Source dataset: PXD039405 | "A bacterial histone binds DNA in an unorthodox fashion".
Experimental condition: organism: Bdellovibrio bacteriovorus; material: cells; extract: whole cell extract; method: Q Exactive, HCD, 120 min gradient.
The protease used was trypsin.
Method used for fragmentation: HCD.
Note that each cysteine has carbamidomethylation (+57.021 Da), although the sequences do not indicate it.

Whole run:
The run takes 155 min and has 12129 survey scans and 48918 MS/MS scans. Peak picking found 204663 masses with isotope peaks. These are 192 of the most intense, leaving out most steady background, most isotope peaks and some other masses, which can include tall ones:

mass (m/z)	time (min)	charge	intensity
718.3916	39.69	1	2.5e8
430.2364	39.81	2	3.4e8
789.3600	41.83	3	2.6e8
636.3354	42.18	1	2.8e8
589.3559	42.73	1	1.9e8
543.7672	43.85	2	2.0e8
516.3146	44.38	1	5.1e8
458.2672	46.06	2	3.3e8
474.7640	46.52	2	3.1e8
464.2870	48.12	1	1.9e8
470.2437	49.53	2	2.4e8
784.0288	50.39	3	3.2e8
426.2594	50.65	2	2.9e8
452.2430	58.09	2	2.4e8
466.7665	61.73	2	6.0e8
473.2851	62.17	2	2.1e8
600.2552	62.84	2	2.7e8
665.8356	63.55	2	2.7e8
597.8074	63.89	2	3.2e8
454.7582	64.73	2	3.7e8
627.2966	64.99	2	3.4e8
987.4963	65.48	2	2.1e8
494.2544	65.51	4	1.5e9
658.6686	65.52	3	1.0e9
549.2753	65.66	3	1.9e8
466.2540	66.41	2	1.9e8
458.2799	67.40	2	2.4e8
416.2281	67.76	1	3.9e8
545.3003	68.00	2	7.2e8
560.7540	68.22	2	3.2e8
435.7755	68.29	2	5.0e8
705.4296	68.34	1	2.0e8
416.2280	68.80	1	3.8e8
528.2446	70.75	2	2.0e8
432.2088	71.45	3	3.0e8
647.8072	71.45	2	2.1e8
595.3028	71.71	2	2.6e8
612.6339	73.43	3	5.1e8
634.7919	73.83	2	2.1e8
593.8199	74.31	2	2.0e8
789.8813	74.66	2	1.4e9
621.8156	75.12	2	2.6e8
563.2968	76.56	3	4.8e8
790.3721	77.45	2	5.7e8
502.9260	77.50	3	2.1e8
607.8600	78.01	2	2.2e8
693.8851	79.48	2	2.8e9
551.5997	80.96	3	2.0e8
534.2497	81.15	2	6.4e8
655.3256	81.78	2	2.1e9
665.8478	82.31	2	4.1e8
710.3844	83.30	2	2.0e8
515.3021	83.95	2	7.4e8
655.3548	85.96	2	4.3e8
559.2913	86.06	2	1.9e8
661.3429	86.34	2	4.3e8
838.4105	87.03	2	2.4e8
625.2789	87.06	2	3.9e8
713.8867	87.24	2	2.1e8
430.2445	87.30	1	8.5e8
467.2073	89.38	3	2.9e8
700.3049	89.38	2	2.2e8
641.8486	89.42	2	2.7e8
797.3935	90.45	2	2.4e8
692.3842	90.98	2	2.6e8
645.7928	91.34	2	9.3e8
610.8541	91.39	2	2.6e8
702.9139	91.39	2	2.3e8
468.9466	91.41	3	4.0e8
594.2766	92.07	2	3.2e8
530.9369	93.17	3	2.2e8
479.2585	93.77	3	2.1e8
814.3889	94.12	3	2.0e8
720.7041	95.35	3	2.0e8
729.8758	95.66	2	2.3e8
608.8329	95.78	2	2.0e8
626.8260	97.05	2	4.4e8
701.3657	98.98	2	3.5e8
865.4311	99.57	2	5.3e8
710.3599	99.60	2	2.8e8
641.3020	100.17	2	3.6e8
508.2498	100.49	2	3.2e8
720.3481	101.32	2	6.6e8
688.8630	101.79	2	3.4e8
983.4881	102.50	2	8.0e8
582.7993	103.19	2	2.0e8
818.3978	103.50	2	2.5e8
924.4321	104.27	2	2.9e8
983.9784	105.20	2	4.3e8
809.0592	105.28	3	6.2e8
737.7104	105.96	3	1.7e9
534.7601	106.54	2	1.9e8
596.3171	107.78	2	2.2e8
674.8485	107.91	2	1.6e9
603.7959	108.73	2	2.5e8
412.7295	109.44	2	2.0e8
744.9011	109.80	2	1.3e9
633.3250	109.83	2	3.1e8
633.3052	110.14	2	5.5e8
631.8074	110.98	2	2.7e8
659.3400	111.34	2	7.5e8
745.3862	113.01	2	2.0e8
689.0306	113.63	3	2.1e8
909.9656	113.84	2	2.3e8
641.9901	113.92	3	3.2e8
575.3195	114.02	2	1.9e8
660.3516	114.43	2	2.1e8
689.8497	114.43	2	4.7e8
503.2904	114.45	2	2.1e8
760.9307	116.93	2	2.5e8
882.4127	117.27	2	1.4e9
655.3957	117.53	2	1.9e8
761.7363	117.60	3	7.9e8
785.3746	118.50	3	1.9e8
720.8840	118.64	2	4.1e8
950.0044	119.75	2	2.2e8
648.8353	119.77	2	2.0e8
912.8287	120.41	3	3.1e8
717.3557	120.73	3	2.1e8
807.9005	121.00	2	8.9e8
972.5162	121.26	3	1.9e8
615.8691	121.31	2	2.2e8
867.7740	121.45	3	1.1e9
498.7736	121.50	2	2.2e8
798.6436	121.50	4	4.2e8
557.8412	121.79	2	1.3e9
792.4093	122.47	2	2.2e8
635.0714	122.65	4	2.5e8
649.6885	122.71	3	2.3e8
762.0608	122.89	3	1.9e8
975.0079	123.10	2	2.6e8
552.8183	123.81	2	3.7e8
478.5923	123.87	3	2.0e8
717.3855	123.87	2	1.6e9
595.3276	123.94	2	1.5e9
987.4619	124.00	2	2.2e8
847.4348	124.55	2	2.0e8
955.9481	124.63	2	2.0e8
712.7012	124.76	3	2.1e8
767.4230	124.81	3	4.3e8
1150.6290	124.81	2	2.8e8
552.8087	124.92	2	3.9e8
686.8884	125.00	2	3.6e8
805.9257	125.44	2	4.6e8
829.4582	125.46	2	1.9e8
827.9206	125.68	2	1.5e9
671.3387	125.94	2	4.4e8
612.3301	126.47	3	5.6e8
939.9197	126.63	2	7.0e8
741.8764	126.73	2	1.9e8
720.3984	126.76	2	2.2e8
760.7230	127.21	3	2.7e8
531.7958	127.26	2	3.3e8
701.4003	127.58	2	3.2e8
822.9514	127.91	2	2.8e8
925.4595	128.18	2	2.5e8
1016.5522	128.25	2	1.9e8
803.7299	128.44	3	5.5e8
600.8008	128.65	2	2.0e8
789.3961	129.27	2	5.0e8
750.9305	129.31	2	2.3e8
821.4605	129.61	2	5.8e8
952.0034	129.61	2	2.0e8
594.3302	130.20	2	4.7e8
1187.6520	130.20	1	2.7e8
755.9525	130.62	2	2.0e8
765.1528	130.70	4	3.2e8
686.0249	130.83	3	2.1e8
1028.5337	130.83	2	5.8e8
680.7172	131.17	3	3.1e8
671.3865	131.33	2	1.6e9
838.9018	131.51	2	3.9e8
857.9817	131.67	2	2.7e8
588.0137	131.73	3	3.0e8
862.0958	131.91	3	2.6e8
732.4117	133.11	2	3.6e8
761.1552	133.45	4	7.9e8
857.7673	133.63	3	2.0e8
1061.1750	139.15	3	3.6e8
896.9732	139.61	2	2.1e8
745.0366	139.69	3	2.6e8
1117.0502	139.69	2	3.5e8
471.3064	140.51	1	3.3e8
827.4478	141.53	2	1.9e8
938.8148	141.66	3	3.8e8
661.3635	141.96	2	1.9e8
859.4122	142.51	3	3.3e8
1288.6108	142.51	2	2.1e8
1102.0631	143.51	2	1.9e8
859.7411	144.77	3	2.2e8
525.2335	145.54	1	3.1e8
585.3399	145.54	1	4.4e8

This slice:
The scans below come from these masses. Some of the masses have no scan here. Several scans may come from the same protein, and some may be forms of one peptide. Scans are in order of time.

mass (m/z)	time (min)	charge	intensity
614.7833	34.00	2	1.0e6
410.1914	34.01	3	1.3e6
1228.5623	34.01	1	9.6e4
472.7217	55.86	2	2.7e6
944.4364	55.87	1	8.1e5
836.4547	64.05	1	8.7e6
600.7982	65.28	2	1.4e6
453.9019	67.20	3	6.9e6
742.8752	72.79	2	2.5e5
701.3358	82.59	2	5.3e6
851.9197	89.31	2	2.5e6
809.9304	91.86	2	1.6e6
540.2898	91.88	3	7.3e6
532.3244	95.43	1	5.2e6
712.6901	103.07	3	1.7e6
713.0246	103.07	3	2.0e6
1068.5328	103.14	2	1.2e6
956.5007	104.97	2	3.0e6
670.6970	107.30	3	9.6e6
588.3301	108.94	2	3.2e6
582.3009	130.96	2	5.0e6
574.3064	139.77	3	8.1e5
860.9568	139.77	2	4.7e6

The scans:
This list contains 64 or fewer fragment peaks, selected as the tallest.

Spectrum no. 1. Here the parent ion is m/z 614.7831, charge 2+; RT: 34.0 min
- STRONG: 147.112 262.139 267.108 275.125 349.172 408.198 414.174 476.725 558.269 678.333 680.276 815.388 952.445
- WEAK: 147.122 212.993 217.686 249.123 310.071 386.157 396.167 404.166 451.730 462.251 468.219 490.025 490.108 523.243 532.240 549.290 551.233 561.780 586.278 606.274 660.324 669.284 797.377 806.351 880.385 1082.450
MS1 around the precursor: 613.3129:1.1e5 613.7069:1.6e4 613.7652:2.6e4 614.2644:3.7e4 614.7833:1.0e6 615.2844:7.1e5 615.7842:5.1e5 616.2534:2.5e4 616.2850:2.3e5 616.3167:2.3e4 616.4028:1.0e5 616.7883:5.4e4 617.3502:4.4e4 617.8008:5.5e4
Possible identities: {"FEHHESLSDK": 0.99}
Protein: SohB protein, peptidase U7 family (sohB, Q6ML34)
Matched peaks:
- y8++, 476.73
- y7+, 815.39
- b3+, 414.17
- y1+, 147.11
- y6+, 678.33
- y3+, 349.17
- internal EH, 267.11
- y2+, 262.14
- y7++, 408.20
- b5+, 680.28
- y8+, 952.45
- internal HH, 275.13
- y5+, 549.29
- a2+, 249.12
- b9+, 1082.45
- b4+, 551.23
- b3-H2O+, 396.17
- b7+, 880.39
- precursor-NH3++, 606.27
- a4+, 523.24
- y9-H2O++, 532.24
- y7-H2O+, 797.38
- y6-H2O+, 660.32
- internal EHH-H2O, 386.16
- y8-NH3++, 468.22
- internal EHH, 404.17
- y4+, 462.25

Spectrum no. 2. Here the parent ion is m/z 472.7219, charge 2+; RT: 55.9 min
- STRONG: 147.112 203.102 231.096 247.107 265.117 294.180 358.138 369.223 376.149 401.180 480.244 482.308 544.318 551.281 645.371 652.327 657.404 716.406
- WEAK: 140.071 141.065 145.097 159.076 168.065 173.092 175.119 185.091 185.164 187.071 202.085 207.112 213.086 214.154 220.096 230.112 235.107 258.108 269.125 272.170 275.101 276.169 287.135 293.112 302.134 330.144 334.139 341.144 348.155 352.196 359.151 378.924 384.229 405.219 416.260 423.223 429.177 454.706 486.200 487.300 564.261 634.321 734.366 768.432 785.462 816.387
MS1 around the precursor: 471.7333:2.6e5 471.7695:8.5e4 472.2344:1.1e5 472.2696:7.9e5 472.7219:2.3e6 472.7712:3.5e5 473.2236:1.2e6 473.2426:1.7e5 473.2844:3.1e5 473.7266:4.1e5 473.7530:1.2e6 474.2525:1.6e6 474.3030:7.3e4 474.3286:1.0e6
Possible identities: {"EYTAGEFK": 0.99}
Protein: SohB protein, peptidase U7 family (sohB, Q6ML34)
Matched peaks:
- y2+, 294.18
- y4+, 480.24
- y5+, 551.28
- y6+, 652.33
- a2+, 265.12
- y1+, 147.11
- b3-H2O+, 376.15
- b2-H2O+, 275.10
- internal AGE, 258.11
- y2-H2O+, 276.17
- y6-H2O+, 634.32
- b2+, 293.11
- y3+, 423.22
- internal TAG, 230.11
- internal GEF, 334.14

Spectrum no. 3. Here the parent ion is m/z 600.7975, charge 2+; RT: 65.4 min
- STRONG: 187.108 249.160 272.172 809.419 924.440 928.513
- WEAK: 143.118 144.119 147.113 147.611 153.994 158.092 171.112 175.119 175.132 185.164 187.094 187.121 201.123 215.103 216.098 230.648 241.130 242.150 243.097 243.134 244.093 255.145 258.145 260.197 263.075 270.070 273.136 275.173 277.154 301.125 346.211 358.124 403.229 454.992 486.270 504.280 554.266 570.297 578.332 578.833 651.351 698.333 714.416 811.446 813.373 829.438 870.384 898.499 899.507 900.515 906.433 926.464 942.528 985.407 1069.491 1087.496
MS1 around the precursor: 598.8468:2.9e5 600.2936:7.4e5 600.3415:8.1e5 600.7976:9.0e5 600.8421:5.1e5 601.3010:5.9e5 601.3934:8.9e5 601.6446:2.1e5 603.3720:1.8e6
Possible identities: {"IYDGTFTGAQK": 0.99}
Protein: Putative Purine nucleoside phosphorylase (Bd0140, Q6MRE7)
Matched peaks:
- y9+, 924.44
- a2+, 249.16
- y8+, 809.42
- y5-H2O+, 486.27
- y10+, 1087.50
- y5+, 504.28
- y4+, 403.23
- y1+, 147.11
- y6+, 651.35
- y10-H2O+, 1069.49
- b2+, 277.15
- y2-NH3+, 258.15
- y9-H2O+, 906.43
- y2+, 275.17
- y3+, 346.21
Likely interfering peptide: TRIDLTVEPR, charge 2, m/z 600.34; its peaks: y1+ 175.12, y2+ 272.17, y6+ 714.42, y7+ 829.44, b8+ 928.51, y8+ 942.53

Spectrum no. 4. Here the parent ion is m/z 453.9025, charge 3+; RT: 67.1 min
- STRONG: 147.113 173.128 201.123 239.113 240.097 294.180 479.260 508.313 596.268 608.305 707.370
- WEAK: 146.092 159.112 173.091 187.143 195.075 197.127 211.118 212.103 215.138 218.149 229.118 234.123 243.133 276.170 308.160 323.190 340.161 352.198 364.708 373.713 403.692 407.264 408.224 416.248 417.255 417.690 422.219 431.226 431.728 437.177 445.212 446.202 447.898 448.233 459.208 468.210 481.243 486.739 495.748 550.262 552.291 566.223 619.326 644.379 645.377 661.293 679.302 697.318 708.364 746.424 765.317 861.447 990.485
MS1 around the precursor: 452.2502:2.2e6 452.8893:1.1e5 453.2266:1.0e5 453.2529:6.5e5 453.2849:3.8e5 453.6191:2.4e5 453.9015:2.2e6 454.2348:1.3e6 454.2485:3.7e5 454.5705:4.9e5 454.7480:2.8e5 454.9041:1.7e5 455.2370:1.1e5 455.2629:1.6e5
Possible identities: {"QQLEDTHTLFK": 0.99}
Protein: SohB protein, peptidase U7 family (sohB, Q6ML34)
Matched peaks:
- y1+, 147.11
- y2+, 294.18
- b2-H2O+, 239.11
- b2-NH3+, 240.10
- y4+, 508.31
- b5-H2O+, 596.27
- internal LEDT, 459.21
- y8-H2O++, 486.74
- internal TL, 215.14
- y6++, 373.71
- b6-H2O+, 697.32
- b8-H2O++, 468.21
- y7+, 861.45
- internal TL-H2O, 197.13
- y5++, 323.19
- b4-H2O+, 481.24
- b7-H2O++, 417.69
- y5+, 645.38
- y6-H2O++, 364.71
- y7++ M+1, 431.73
- y7++, 431.23
- b3-H2O+, 352.20
- y8++, 495.75
- y6+, 746.42
- y8+, 990.49
- internal LE, 243.13
- y9++, 552.29
- y3+, 407.26
- y2-H2O+, 276.17
- y7-H2O++, 422.22
- internal THT, 340.16
- internal TL-CO, 187.14
- precursor-H2O+++, 447.90
Likely interfering peptide: SIVEANFK, charge 2, m/z 454.25; its peaks: b2+ 201.12, y3+ 408.22, y4+ 479.26, y5+ 608.31, y6+ 707.37

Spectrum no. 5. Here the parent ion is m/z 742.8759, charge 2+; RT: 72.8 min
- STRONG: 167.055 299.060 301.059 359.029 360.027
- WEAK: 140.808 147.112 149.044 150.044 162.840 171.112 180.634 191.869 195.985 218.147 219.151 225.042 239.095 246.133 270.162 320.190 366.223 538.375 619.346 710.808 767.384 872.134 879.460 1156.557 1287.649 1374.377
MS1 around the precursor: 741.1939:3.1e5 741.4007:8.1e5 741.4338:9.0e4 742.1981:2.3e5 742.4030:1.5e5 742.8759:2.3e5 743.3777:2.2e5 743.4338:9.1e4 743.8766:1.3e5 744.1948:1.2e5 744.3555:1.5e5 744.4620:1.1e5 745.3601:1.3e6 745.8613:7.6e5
Possible identities: {"VAASGGYLM[Oxidation]SVTANK": 0.90}
Protein: SohB protein, peptidase U7 family (sohB, Q6ML34)
Matched peaks:
- b2+, 171.11
- y8+, 879.46
- y11+, 1156.56
- y1+, 147.11
- y6+, 619.35

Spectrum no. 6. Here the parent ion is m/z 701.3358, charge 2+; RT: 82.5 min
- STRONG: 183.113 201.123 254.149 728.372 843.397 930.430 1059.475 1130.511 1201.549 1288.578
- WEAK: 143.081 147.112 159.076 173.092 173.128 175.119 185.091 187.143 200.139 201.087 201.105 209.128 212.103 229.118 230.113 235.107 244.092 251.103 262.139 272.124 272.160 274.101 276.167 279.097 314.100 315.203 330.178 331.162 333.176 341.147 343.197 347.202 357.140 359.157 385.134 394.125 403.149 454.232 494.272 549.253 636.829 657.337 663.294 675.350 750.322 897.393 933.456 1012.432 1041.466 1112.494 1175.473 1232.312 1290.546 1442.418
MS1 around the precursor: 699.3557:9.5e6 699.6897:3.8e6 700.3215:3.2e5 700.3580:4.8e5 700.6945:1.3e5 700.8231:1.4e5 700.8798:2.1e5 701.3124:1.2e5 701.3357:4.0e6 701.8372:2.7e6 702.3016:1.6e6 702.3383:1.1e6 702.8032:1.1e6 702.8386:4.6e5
Possible identities: {"ISAAESDAYFATR": 0.99}
Protein: Pyridoxine/pyridoxamine 5'-phosphate oxidase (pdxH, Q6MK45)
Matched peaks:
- y8+, 930.43
- y9+, 1059.48
- y6+, 728.37
- b3-H2O+, 254.15
- y10+, 1130.51
- b2-H2O+, 183.11
- y11+, 1201.55
- y12+, 1288.58
- y7+, 843.40
- b2+, 201.12
- y5+, 657.34
- y4+, 494.27
- a2+, 173.13
- b3+, 272.16
- y3+, 347.20
- internal AE, 201.09
- internal SAA, 230.11
- internal SA, 159.08
- internal SAAE, 359.16
- internal AA, 143.08
- y9-H2O+, 1041.47
- y1+, 175.12
- internal AAE, 272.12
- y2+, 276.17
- b4+, 343.20
- internal AT, 173.09
- a4+, 315.20
- y10-H2O+, 1112.49
- internal AESD, 403.15
- internal AY, 235.11
- y3-NH3+, 330.18
- internal SAA-H2O, 212.10
- b5-H2O+, 454.23
- internal SDA, 274.10
Likely interfering peptide: LDYDFSNSEADK, charge 2, m/z 702.30; its peaks: y1+ 147.11, b2+ 229.12, y2+ 262.14, y3+ 333.18, y5+ 549.25, y6+ 663.29, y7+ 750.32, y8+ 897.39

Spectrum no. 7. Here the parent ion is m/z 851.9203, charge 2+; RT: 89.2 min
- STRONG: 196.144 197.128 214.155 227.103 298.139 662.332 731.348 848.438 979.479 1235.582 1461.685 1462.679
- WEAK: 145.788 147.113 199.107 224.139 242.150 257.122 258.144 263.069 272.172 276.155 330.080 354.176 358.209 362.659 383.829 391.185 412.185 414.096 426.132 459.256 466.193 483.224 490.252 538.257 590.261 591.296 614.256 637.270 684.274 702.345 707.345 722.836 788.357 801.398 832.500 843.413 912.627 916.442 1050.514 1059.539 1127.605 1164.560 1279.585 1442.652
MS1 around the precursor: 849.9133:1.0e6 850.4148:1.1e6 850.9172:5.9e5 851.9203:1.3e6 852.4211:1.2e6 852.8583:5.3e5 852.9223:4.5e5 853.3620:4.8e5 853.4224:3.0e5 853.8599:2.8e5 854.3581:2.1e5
Possible identities: {"QIPEANAMSVATVDEK": 0.99}
Protein: Pyridoxine/pyridoxamine 5'-phosphate oxidase (pdxH, Q6MK45)
Matched peaks:
- a2+, 214.16
- y14+ M+1, 1462.68
- y14+, 1461.69
- y14++, 731.35
- y8+, 848.44
- internal PE, 227.10
- y12+, 1235.58
- y6+, 662.33
- y9+, 979.48
- internal PEA, 298.14
- internal PE-CO, 199.11
- y2+, 276.16
- b2+, 242.15
- internal PEAN, 412.19
- y10+, 1050.51
- y2-H2O+, 258.14
- y5+, 591.30
- y11+, 1164.56
- precursor-NH3++, 843.41
- y14-NH3++, 722.84
- y4+, 490.25
- b2-H2O+, 224.14
- internal PEANAM, 614.26
- b7-NH3+, 707.35
- y3+, 391.19
- internal ANA, 257.12
- y1+, 147.11
Likely interfering peptide: M[Oxidation]DYSEFDVGGETPNK, charge 2, m/z 852.86; its peaks: b2+ 263.07, y3+ 358.21, b3+ 426.13, y4+ 459.26, y7+ 702.35, y9+ 916.44, y12+ 1279.59, y13+ 1442.65

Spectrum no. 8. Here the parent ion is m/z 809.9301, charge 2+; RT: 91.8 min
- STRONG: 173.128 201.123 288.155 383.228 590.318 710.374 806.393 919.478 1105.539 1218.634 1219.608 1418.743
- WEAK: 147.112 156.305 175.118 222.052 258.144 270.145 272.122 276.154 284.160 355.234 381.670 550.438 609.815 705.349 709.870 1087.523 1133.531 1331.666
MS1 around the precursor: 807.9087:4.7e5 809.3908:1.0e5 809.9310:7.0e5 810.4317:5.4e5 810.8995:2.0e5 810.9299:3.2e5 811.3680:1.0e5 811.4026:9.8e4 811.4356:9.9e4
Possible identities: {"TVSLLGEITDKGEEK": 0.99}
Protein: SohB protein, peptidase U7 family (sohB, Q6ML34)
Matched peaks:
- y10+, 1105.54
- a2+, 173.13
- b2+, 201.12
- b4-H2O+, 383.23
- y11+, 1218.63
- y7+, 806.39
- y5+, 590.32
- b3+, 288.16
- y13+, 1418.74
- y8+, 919.48
- b3-H2O+, 270.15
- y13++, 709.87
- y6+, 705.35
- y10-H2O+, 1087.52
- y1+, 147.11
- y2-H2O+, 258.14
- y11++, 609.82
- y2+, 276.15

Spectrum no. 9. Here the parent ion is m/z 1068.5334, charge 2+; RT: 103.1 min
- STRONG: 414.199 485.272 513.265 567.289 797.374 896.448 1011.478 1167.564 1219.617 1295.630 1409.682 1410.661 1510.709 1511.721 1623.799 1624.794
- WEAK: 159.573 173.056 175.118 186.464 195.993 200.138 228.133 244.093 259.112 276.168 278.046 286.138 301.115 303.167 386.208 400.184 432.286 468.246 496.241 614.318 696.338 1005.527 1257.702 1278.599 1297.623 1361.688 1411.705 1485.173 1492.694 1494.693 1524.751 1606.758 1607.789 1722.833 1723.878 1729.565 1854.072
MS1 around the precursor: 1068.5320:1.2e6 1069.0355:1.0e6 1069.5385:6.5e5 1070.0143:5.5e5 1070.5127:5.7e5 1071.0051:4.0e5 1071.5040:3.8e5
Possible identities: {"IGDQVLTNQGVDVTEQYTR": 0.99}
Protein: Putative Purine nucleoside phosphorylase (Bd0140, Q6MRE7)
Matched peaks:
- y10+, 1167.56
- y13+ M+1, 1511.72
- y14+ M+1, 1624.79
- y13+, 1510.71
- y14+, 1623.80
- y12+, 1409.68
- b5+, 513.27
- y8+, 1011.48
- y7+, 896.45
- b4+, 414.20
- y6+, 797.37
- y4+, 567.29
- a5+, 485.27
- y11+, 1295.63
- internal GDQ, 301.12
- internal GDQV, 400.18
- y5+, 696.34
- y14-NH3+, 1606.76
- y15+, 1722.83
- y13-H2O+, 1492.69
- y11-NH3+, 1278.60
- internal QV, 228.13
- b5-NH3+, 496.24
- internal DQ, 244.09
- y1+, 175.12
- y2+, 276.17
- b3+, 286.14
- internal GD, 173.06
- internal QV-CO, 200.14

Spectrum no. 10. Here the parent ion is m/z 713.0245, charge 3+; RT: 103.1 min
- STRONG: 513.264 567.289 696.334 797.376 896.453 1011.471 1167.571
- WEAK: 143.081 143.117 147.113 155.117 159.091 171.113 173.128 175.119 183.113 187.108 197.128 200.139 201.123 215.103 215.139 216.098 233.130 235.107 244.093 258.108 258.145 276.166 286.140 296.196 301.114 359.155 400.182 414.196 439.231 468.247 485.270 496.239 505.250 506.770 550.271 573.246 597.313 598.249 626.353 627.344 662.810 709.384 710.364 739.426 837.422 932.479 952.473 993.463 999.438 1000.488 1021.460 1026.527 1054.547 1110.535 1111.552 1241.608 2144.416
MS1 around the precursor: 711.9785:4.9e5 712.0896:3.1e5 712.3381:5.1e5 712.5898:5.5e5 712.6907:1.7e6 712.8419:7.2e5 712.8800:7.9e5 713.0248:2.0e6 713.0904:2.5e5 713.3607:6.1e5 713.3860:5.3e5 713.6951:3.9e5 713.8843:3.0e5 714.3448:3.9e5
Possible identities: {"IGDQVLTNQGVDVTEQYTR at M+1": 0.99}
Protein: Putative Purine nucleoside phosphorylase (Bd0140, Q6MRE7)
Matched peaks:
- y8+, 1011.47
- y6+, 797.38
- y7+, 896.45
- y4+, 567.29
- y5+, 696.33
- b5+, 513.26
- y10+, 1167.57
- internal TN, 216.10
- internal GDQV, 400.18
- internal VD-CO, 187.11
- y3+, 439.23
- internal GDQ, 301.11
- internal EQ, 258.11
- y1+, 175.12
- y9+, 1110.54
- b6+, 626.35
- a5+, 485.27
- a2+, 143.12
- internal LT-H2O, 197.13
- internal DQ, 244.09
- y8-H2O+, 993.46
- b3+, 286.14
- y2+, 276.17
- b7-H2O+, 709.38
- b2+, 171.11
- internal VT-H2O, 183.11
- internal VD, 215.10
- internal LT, 215.14
- a3+, 258.15
- b10+, 1026.53
- b7-NH3+, 710.36
- b5-NH3+, 496.24
- internal TEQ, 359.16
- y4-NH3+, 550.27
- internal VT, 201.12
- internal VT-CO, 173.13
- b4+, 414.20
- b9-NH3+, 952.47

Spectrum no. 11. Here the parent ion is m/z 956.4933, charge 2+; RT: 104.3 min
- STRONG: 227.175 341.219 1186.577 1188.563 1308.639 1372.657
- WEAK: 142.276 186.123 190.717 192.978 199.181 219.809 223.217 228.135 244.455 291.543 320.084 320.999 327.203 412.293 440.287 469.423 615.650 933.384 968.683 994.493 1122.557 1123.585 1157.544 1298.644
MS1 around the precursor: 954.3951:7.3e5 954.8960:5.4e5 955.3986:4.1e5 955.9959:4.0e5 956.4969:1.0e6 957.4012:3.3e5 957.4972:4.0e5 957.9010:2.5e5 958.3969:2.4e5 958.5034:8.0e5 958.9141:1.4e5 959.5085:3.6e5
Possible identities: unknown

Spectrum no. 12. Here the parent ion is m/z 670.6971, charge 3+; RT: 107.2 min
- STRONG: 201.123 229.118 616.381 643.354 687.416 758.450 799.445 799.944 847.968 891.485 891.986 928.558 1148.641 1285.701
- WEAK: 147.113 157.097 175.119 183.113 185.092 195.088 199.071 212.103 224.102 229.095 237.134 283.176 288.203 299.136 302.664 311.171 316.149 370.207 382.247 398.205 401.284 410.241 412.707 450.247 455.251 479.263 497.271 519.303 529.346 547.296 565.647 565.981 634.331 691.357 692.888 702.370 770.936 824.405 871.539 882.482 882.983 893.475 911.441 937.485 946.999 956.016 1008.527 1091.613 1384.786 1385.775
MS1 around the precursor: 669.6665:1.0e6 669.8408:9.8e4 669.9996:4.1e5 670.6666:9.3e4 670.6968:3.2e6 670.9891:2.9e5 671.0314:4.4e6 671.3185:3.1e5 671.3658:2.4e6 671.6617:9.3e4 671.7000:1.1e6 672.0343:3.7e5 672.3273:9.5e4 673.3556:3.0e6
Possible identities: {"VESPGGVVHGYGLAASQLLR": 0.99}
Protein: SohB protein, peptidase U7 family (sohB, Q6ML34)
Matched peaks:
- b2+, 229.12
- a2+, 201.12
- y11+, 1148.64
- y17++, 847.97
- y18++ M+1, 891.99
- y12+, 1285.70
- y18++, 891.49
- y7+, 758.45
- y9+, 928.56
- y6+, 687.42
- y12++, 643.35
- y16++ M+1, 799.94
- y5+, 616.38
- y16++, 799.45
- y10+, 1091.61
- b3+, 316.15
- internal PGGV, 311.17
- y18-NH3++, 882.98
- internal PGGVVH, 547.30
- y13+, 1384.79
- y1+, 175.12
- y17+++ M+1, 565.98
- y17+++, 565.65
- y13++, 692.89
- internal GV, 157.10
- y8+, 871.54
- internal PGGVV, 410.24
- y15++, 770.94
- y18-H2O++, 882.48
- y2+, 288.20
- y19-H2O++, 947.00
- y19++, 956.02
- y3+, 401.28
- y4+, 529.35
- internal SPGG, 299.14
- internal PGG, 212.10
- internal SP, 185.09
- internal HG, 195.09
- internal VH, 237.13

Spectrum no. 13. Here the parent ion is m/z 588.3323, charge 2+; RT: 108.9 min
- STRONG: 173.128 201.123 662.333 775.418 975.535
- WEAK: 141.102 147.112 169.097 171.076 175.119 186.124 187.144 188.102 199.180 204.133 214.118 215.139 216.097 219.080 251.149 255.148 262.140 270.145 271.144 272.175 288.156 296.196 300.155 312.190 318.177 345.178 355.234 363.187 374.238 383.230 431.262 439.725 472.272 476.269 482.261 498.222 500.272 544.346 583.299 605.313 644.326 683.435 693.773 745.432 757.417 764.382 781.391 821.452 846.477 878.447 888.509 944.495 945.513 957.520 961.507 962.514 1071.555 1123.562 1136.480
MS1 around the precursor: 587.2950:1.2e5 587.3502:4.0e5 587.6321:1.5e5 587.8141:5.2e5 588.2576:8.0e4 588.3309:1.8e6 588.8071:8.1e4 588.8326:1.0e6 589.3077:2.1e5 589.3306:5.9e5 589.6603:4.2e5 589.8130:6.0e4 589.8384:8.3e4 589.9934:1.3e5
Compared with scan 8, the neutral mass is about 443.20 Da lighter. Recurring here: scan 8's b2+, b3+ and y1+. Moved by the same mass: that scan's y10+ to 662.33 (y6+ here), y13+ to 975.54 (y9+ here).
Possible identities: {"TVSLLGEITDK": 0.99}
Protein: SohB protein, peptidase U7 family (sohB, Q6ML34)
Matched peaks:
- a2+, 173.13
- y9+, 975.54
- b2+, 201.12
- y6+, 662.33
- y7+, 775.42
- y3+, 363.19
- b3-H2O+, 270.15
- y4+, 476.27
- y8+, 888.51
- b3+, 288.16
- internal LGE, 300.16
- y1+, 147.11
- y2+, 262.14
- b4-H2O+, 383.23
- internal IT, 215.14
- internal IT-CO, 187.14
- y5+, 605.31
- y9-H2O+, 957.52
- y6-H2O+, 644.33
- y3-H2O+, 345.18

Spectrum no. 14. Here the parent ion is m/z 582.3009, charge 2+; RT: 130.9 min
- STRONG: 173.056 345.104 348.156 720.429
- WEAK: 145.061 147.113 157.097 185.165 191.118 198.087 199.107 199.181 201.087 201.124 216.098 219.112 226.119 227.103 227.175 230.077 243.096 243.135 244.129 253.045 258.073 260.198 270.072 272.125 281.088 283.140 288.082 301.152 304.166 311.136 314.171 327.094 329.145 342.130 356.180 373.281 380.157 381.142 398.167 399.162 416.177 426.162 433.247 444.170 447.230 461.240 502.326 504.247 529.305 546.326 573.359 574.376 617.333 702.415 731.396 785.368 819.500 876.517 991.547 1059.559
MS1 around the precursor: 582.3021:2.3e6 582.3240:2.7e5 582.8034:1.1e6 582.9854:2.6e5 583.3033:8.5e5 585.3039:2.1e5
Possible identities: {"DGDGVFAELLK": 0.99}
Protein: Putative Purine nucleoside phosphorylase (Bd0140, Q6MRE7)
Matched peaks:
- y6+, 720.43
- internal FAE, 348.16
- b2+, 173.06
- b4+, 345.10
- y5+, 573.36
- internal FAEL, 461.24
- b3+, 288.08
- y3+, 373.28
- y8+, 876.52
- a2+, 145.06
- y1+, 147.11
- y2+, 260.20
- b4-H2O+, 327.09
- internal AEL, 314.17
- a5+, 416.18
- internal FA, 219.11
- y4+, 502.33
- internal DGV, 272.13
- y7+, 819.50
- internal GDG, 230.08
- internal AE, 201.09
- internal LL, 227.18
- b3-H2O+, 270.07
- y9+, 991.55
- internal LL-CO, 199.18
- internal EL, 243.14
- internal GVF, 304.17
- internal GV, 157.10
- b5+, 444.17
- internal FA-CO, 191.12
- y6-H2O+, 702.42
- b5-H2O+, 426.16
- internal GDGV, 329.15

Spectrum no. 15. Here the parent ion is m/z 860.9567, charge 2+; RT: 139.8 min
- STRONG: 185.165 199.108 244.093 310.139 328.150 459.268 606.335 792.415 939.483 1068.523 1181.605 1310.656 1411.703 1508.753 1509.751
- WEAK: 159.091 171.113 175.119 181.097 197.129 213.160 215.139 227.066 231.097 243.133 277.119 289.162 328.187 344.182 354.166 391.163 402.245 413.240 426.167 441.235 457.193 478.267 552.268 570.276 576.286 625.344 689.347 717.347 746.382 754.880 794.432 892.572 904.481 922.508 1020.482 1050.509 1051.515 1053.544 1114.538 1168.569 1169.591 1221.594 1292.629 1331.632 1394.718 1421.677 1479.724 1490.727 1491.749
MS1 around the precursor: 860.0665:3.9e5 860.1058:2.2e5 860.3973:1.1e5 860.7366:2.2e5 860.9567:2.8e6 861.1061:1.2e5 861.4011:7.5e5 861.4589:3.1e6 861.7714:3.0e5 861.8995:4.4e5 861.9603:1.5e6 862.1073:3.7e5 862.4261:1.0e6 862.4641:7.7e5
Possible identities: {"VIPTEIEFWFGLGGR": 0.99}
Protein: Pyridoxine/pyridoxamine 5'-phosphate oxidase (pdxH, Q6MK45)
Matched peaks:
- y9+, 1068.52
- y8+, 939.48
- y13+ M+1, 1509.75
- y7+, 792.42
- y13+, 1508.75
- internal PTE, 328.15
- y10+, 1181.61
- y11+, 1310.66
- y6+, 606.34
- internal PTE-H2O, 310.14
- y12+, 1411.70
- a2+, 185.17
- y5+, 459.27
- internal PT, 199.11
- internal IPTE, 441.24
- internal GL, 171.11
- y13++, 754.88
- internal PT-H2O, 181.10
- y3+, 289.16
- internal PTEIE, 570.28
- internal PTEIEF, 717.35
- b2+, 213.16
- internal TE, 231.10
- y9-H2O+ M+1, 1051.52
- y9-H2O+, 1050.51
- y4+, 402.25
- internal EI-CO, 215.14
- internal TEI, 344.18
- imm. W, 159.09
- internal EI, 243.13
- internal EF, 277.12
- y1+, 175.12
- internal IEFW, 576.29
Likely interfering peptide: DQFYDMPSLFMSLK, charge 2, m/z 861.40; its peaks: b2+ 244.09, b3+ 391.16, y4+ 478.27, y8+ 922.51, y9+ 1053.54, y10+ 1168.57, y11+ 1331.63

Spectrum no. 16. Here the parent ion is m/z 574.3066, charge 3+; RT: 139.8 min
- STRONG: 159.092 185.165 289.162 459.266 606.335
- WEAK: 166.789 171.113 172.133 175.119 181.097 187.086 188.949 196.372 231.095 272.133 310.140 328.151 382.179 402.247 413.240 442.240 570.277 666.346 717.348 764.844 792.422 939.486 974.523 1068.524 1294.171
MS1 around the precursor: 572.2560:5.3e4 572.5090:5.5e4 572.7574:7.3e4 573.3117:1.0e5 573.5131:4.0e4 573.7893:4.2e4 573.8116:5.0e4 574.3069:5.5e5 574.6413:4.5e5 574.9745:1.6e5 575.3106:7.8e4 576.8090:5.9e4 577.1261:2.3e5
The same neutral mass as scan 15, at another charge and at about the same time. Recurring here: that scan's y1+, y3+, y4+, y5+, y6+, y7+, y8+ and y9+.
Possible identities: {"VIPTEIEFWFGLGGR": 0.99}
Protein: Pyridoxine/pyridoxamine 5'-phosphate oxidase (pdxH, Q6MK45)
Matched peaks:
- y5+, 459.27
- y6+, 606.34
- imm. W, 159.09
- a2+, 185.17
- y3+, 289.16
- internal PTE, 328.15
- y7+, 792.42
- internal PTE-H2O, 310.14
- internal PTEIEF, 717.35
- y8+, 939.49
- internal PTEIE, 570.28
- y9+, 1068.52
- y5-NH3+, 442.24
- y1+, 175.12
- internal GL, 171.11
- y4+, 402.25
- y3-NH3+, 272.13

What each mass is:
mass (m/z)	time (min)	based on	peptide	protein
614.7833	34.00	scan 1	FEHHESLSDK	sohB
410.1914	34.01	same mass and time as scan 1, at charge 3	FEHHESLSDK	sohB
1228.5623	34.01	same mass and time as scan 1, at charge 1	FEHHESLSDK	sohB
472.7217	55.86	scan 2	EYTAGEFK	sohB
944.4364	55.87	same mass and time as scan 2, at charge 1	EYTAGEFK	sohB
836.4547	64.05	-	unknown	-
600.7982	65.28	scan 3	IYDGTFTGAQK	Putative Purine nucleoside phosphorylase (Q6MRE7)
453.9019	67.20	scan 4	QQLEDTHTLFK	sohB
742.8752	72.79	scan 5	VAASGGYLM[Oxidation]SVTANK	sohB
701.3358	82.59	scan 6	ISAAESDAYFATR	pdxH
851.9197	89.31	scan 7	QIPEANAMSVATVDEK	pdxH
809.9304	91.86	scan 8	TVSLLGEITDKGEEK	sohB
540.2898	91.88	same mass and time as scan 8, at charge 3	TVSLLGEITDKGEEK	sohB
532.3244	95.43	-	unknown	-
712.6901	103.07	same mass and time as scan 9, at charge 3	IGDQVLTNQGVDVTEQYTR	Putative Purine nucleoside phosphorylase (Q6MRE7)
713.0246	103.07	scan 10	IGDQVLTNQGVDVTEQYTR at M+1	Putative Purine nucleoside phosphorylase (Q6MRE7)
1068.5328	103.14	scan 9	IGDQVLTNQGVDVTEQYTR	Putative Purine nucleoside phosphorylase (Q6MRE7)
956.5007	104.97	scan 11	unknown	-
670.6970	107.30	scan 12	VESPGGVVHGYGLAASQLLR	sohB
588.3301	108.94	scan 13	TVSLLGEITDK	sohB
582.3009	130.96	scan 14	DGDGVFAELLK	Putative Purine nucleoside phosphorylase (Q6MRE7)
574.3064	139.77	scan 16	VIPTEIEFWFGLGGR	pdxH
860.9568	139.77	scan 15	VIPTEIEFWFGLGGR	pdxH

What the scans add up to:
- Scans 1, 2, 4, 5, 8, 12 and 13: 7 peptides of SohB protein, peptidase U7 family (sohB, Q6ML34). These scans cover residues 130-149, 164-178, 212-219, 221-235, 238-248 and 304-313 of its 339 residues.
- Scans 3, 9, 10 and 14: 3 peptides of Putative Purine nucleoside phosphorylase (Bd0140, Q6MRE7). These scans cover residues 55-73 and 104-125 of its 135 residues.
- Scans 6, 7, 15 and 16: 3 peptides of Pyridoxine/pyridoxamine 5'-phosphate oxidase (pdxH, Q6MK45). These scans cover residues 23-38, 98-110 and 160-174 of its 196 residues.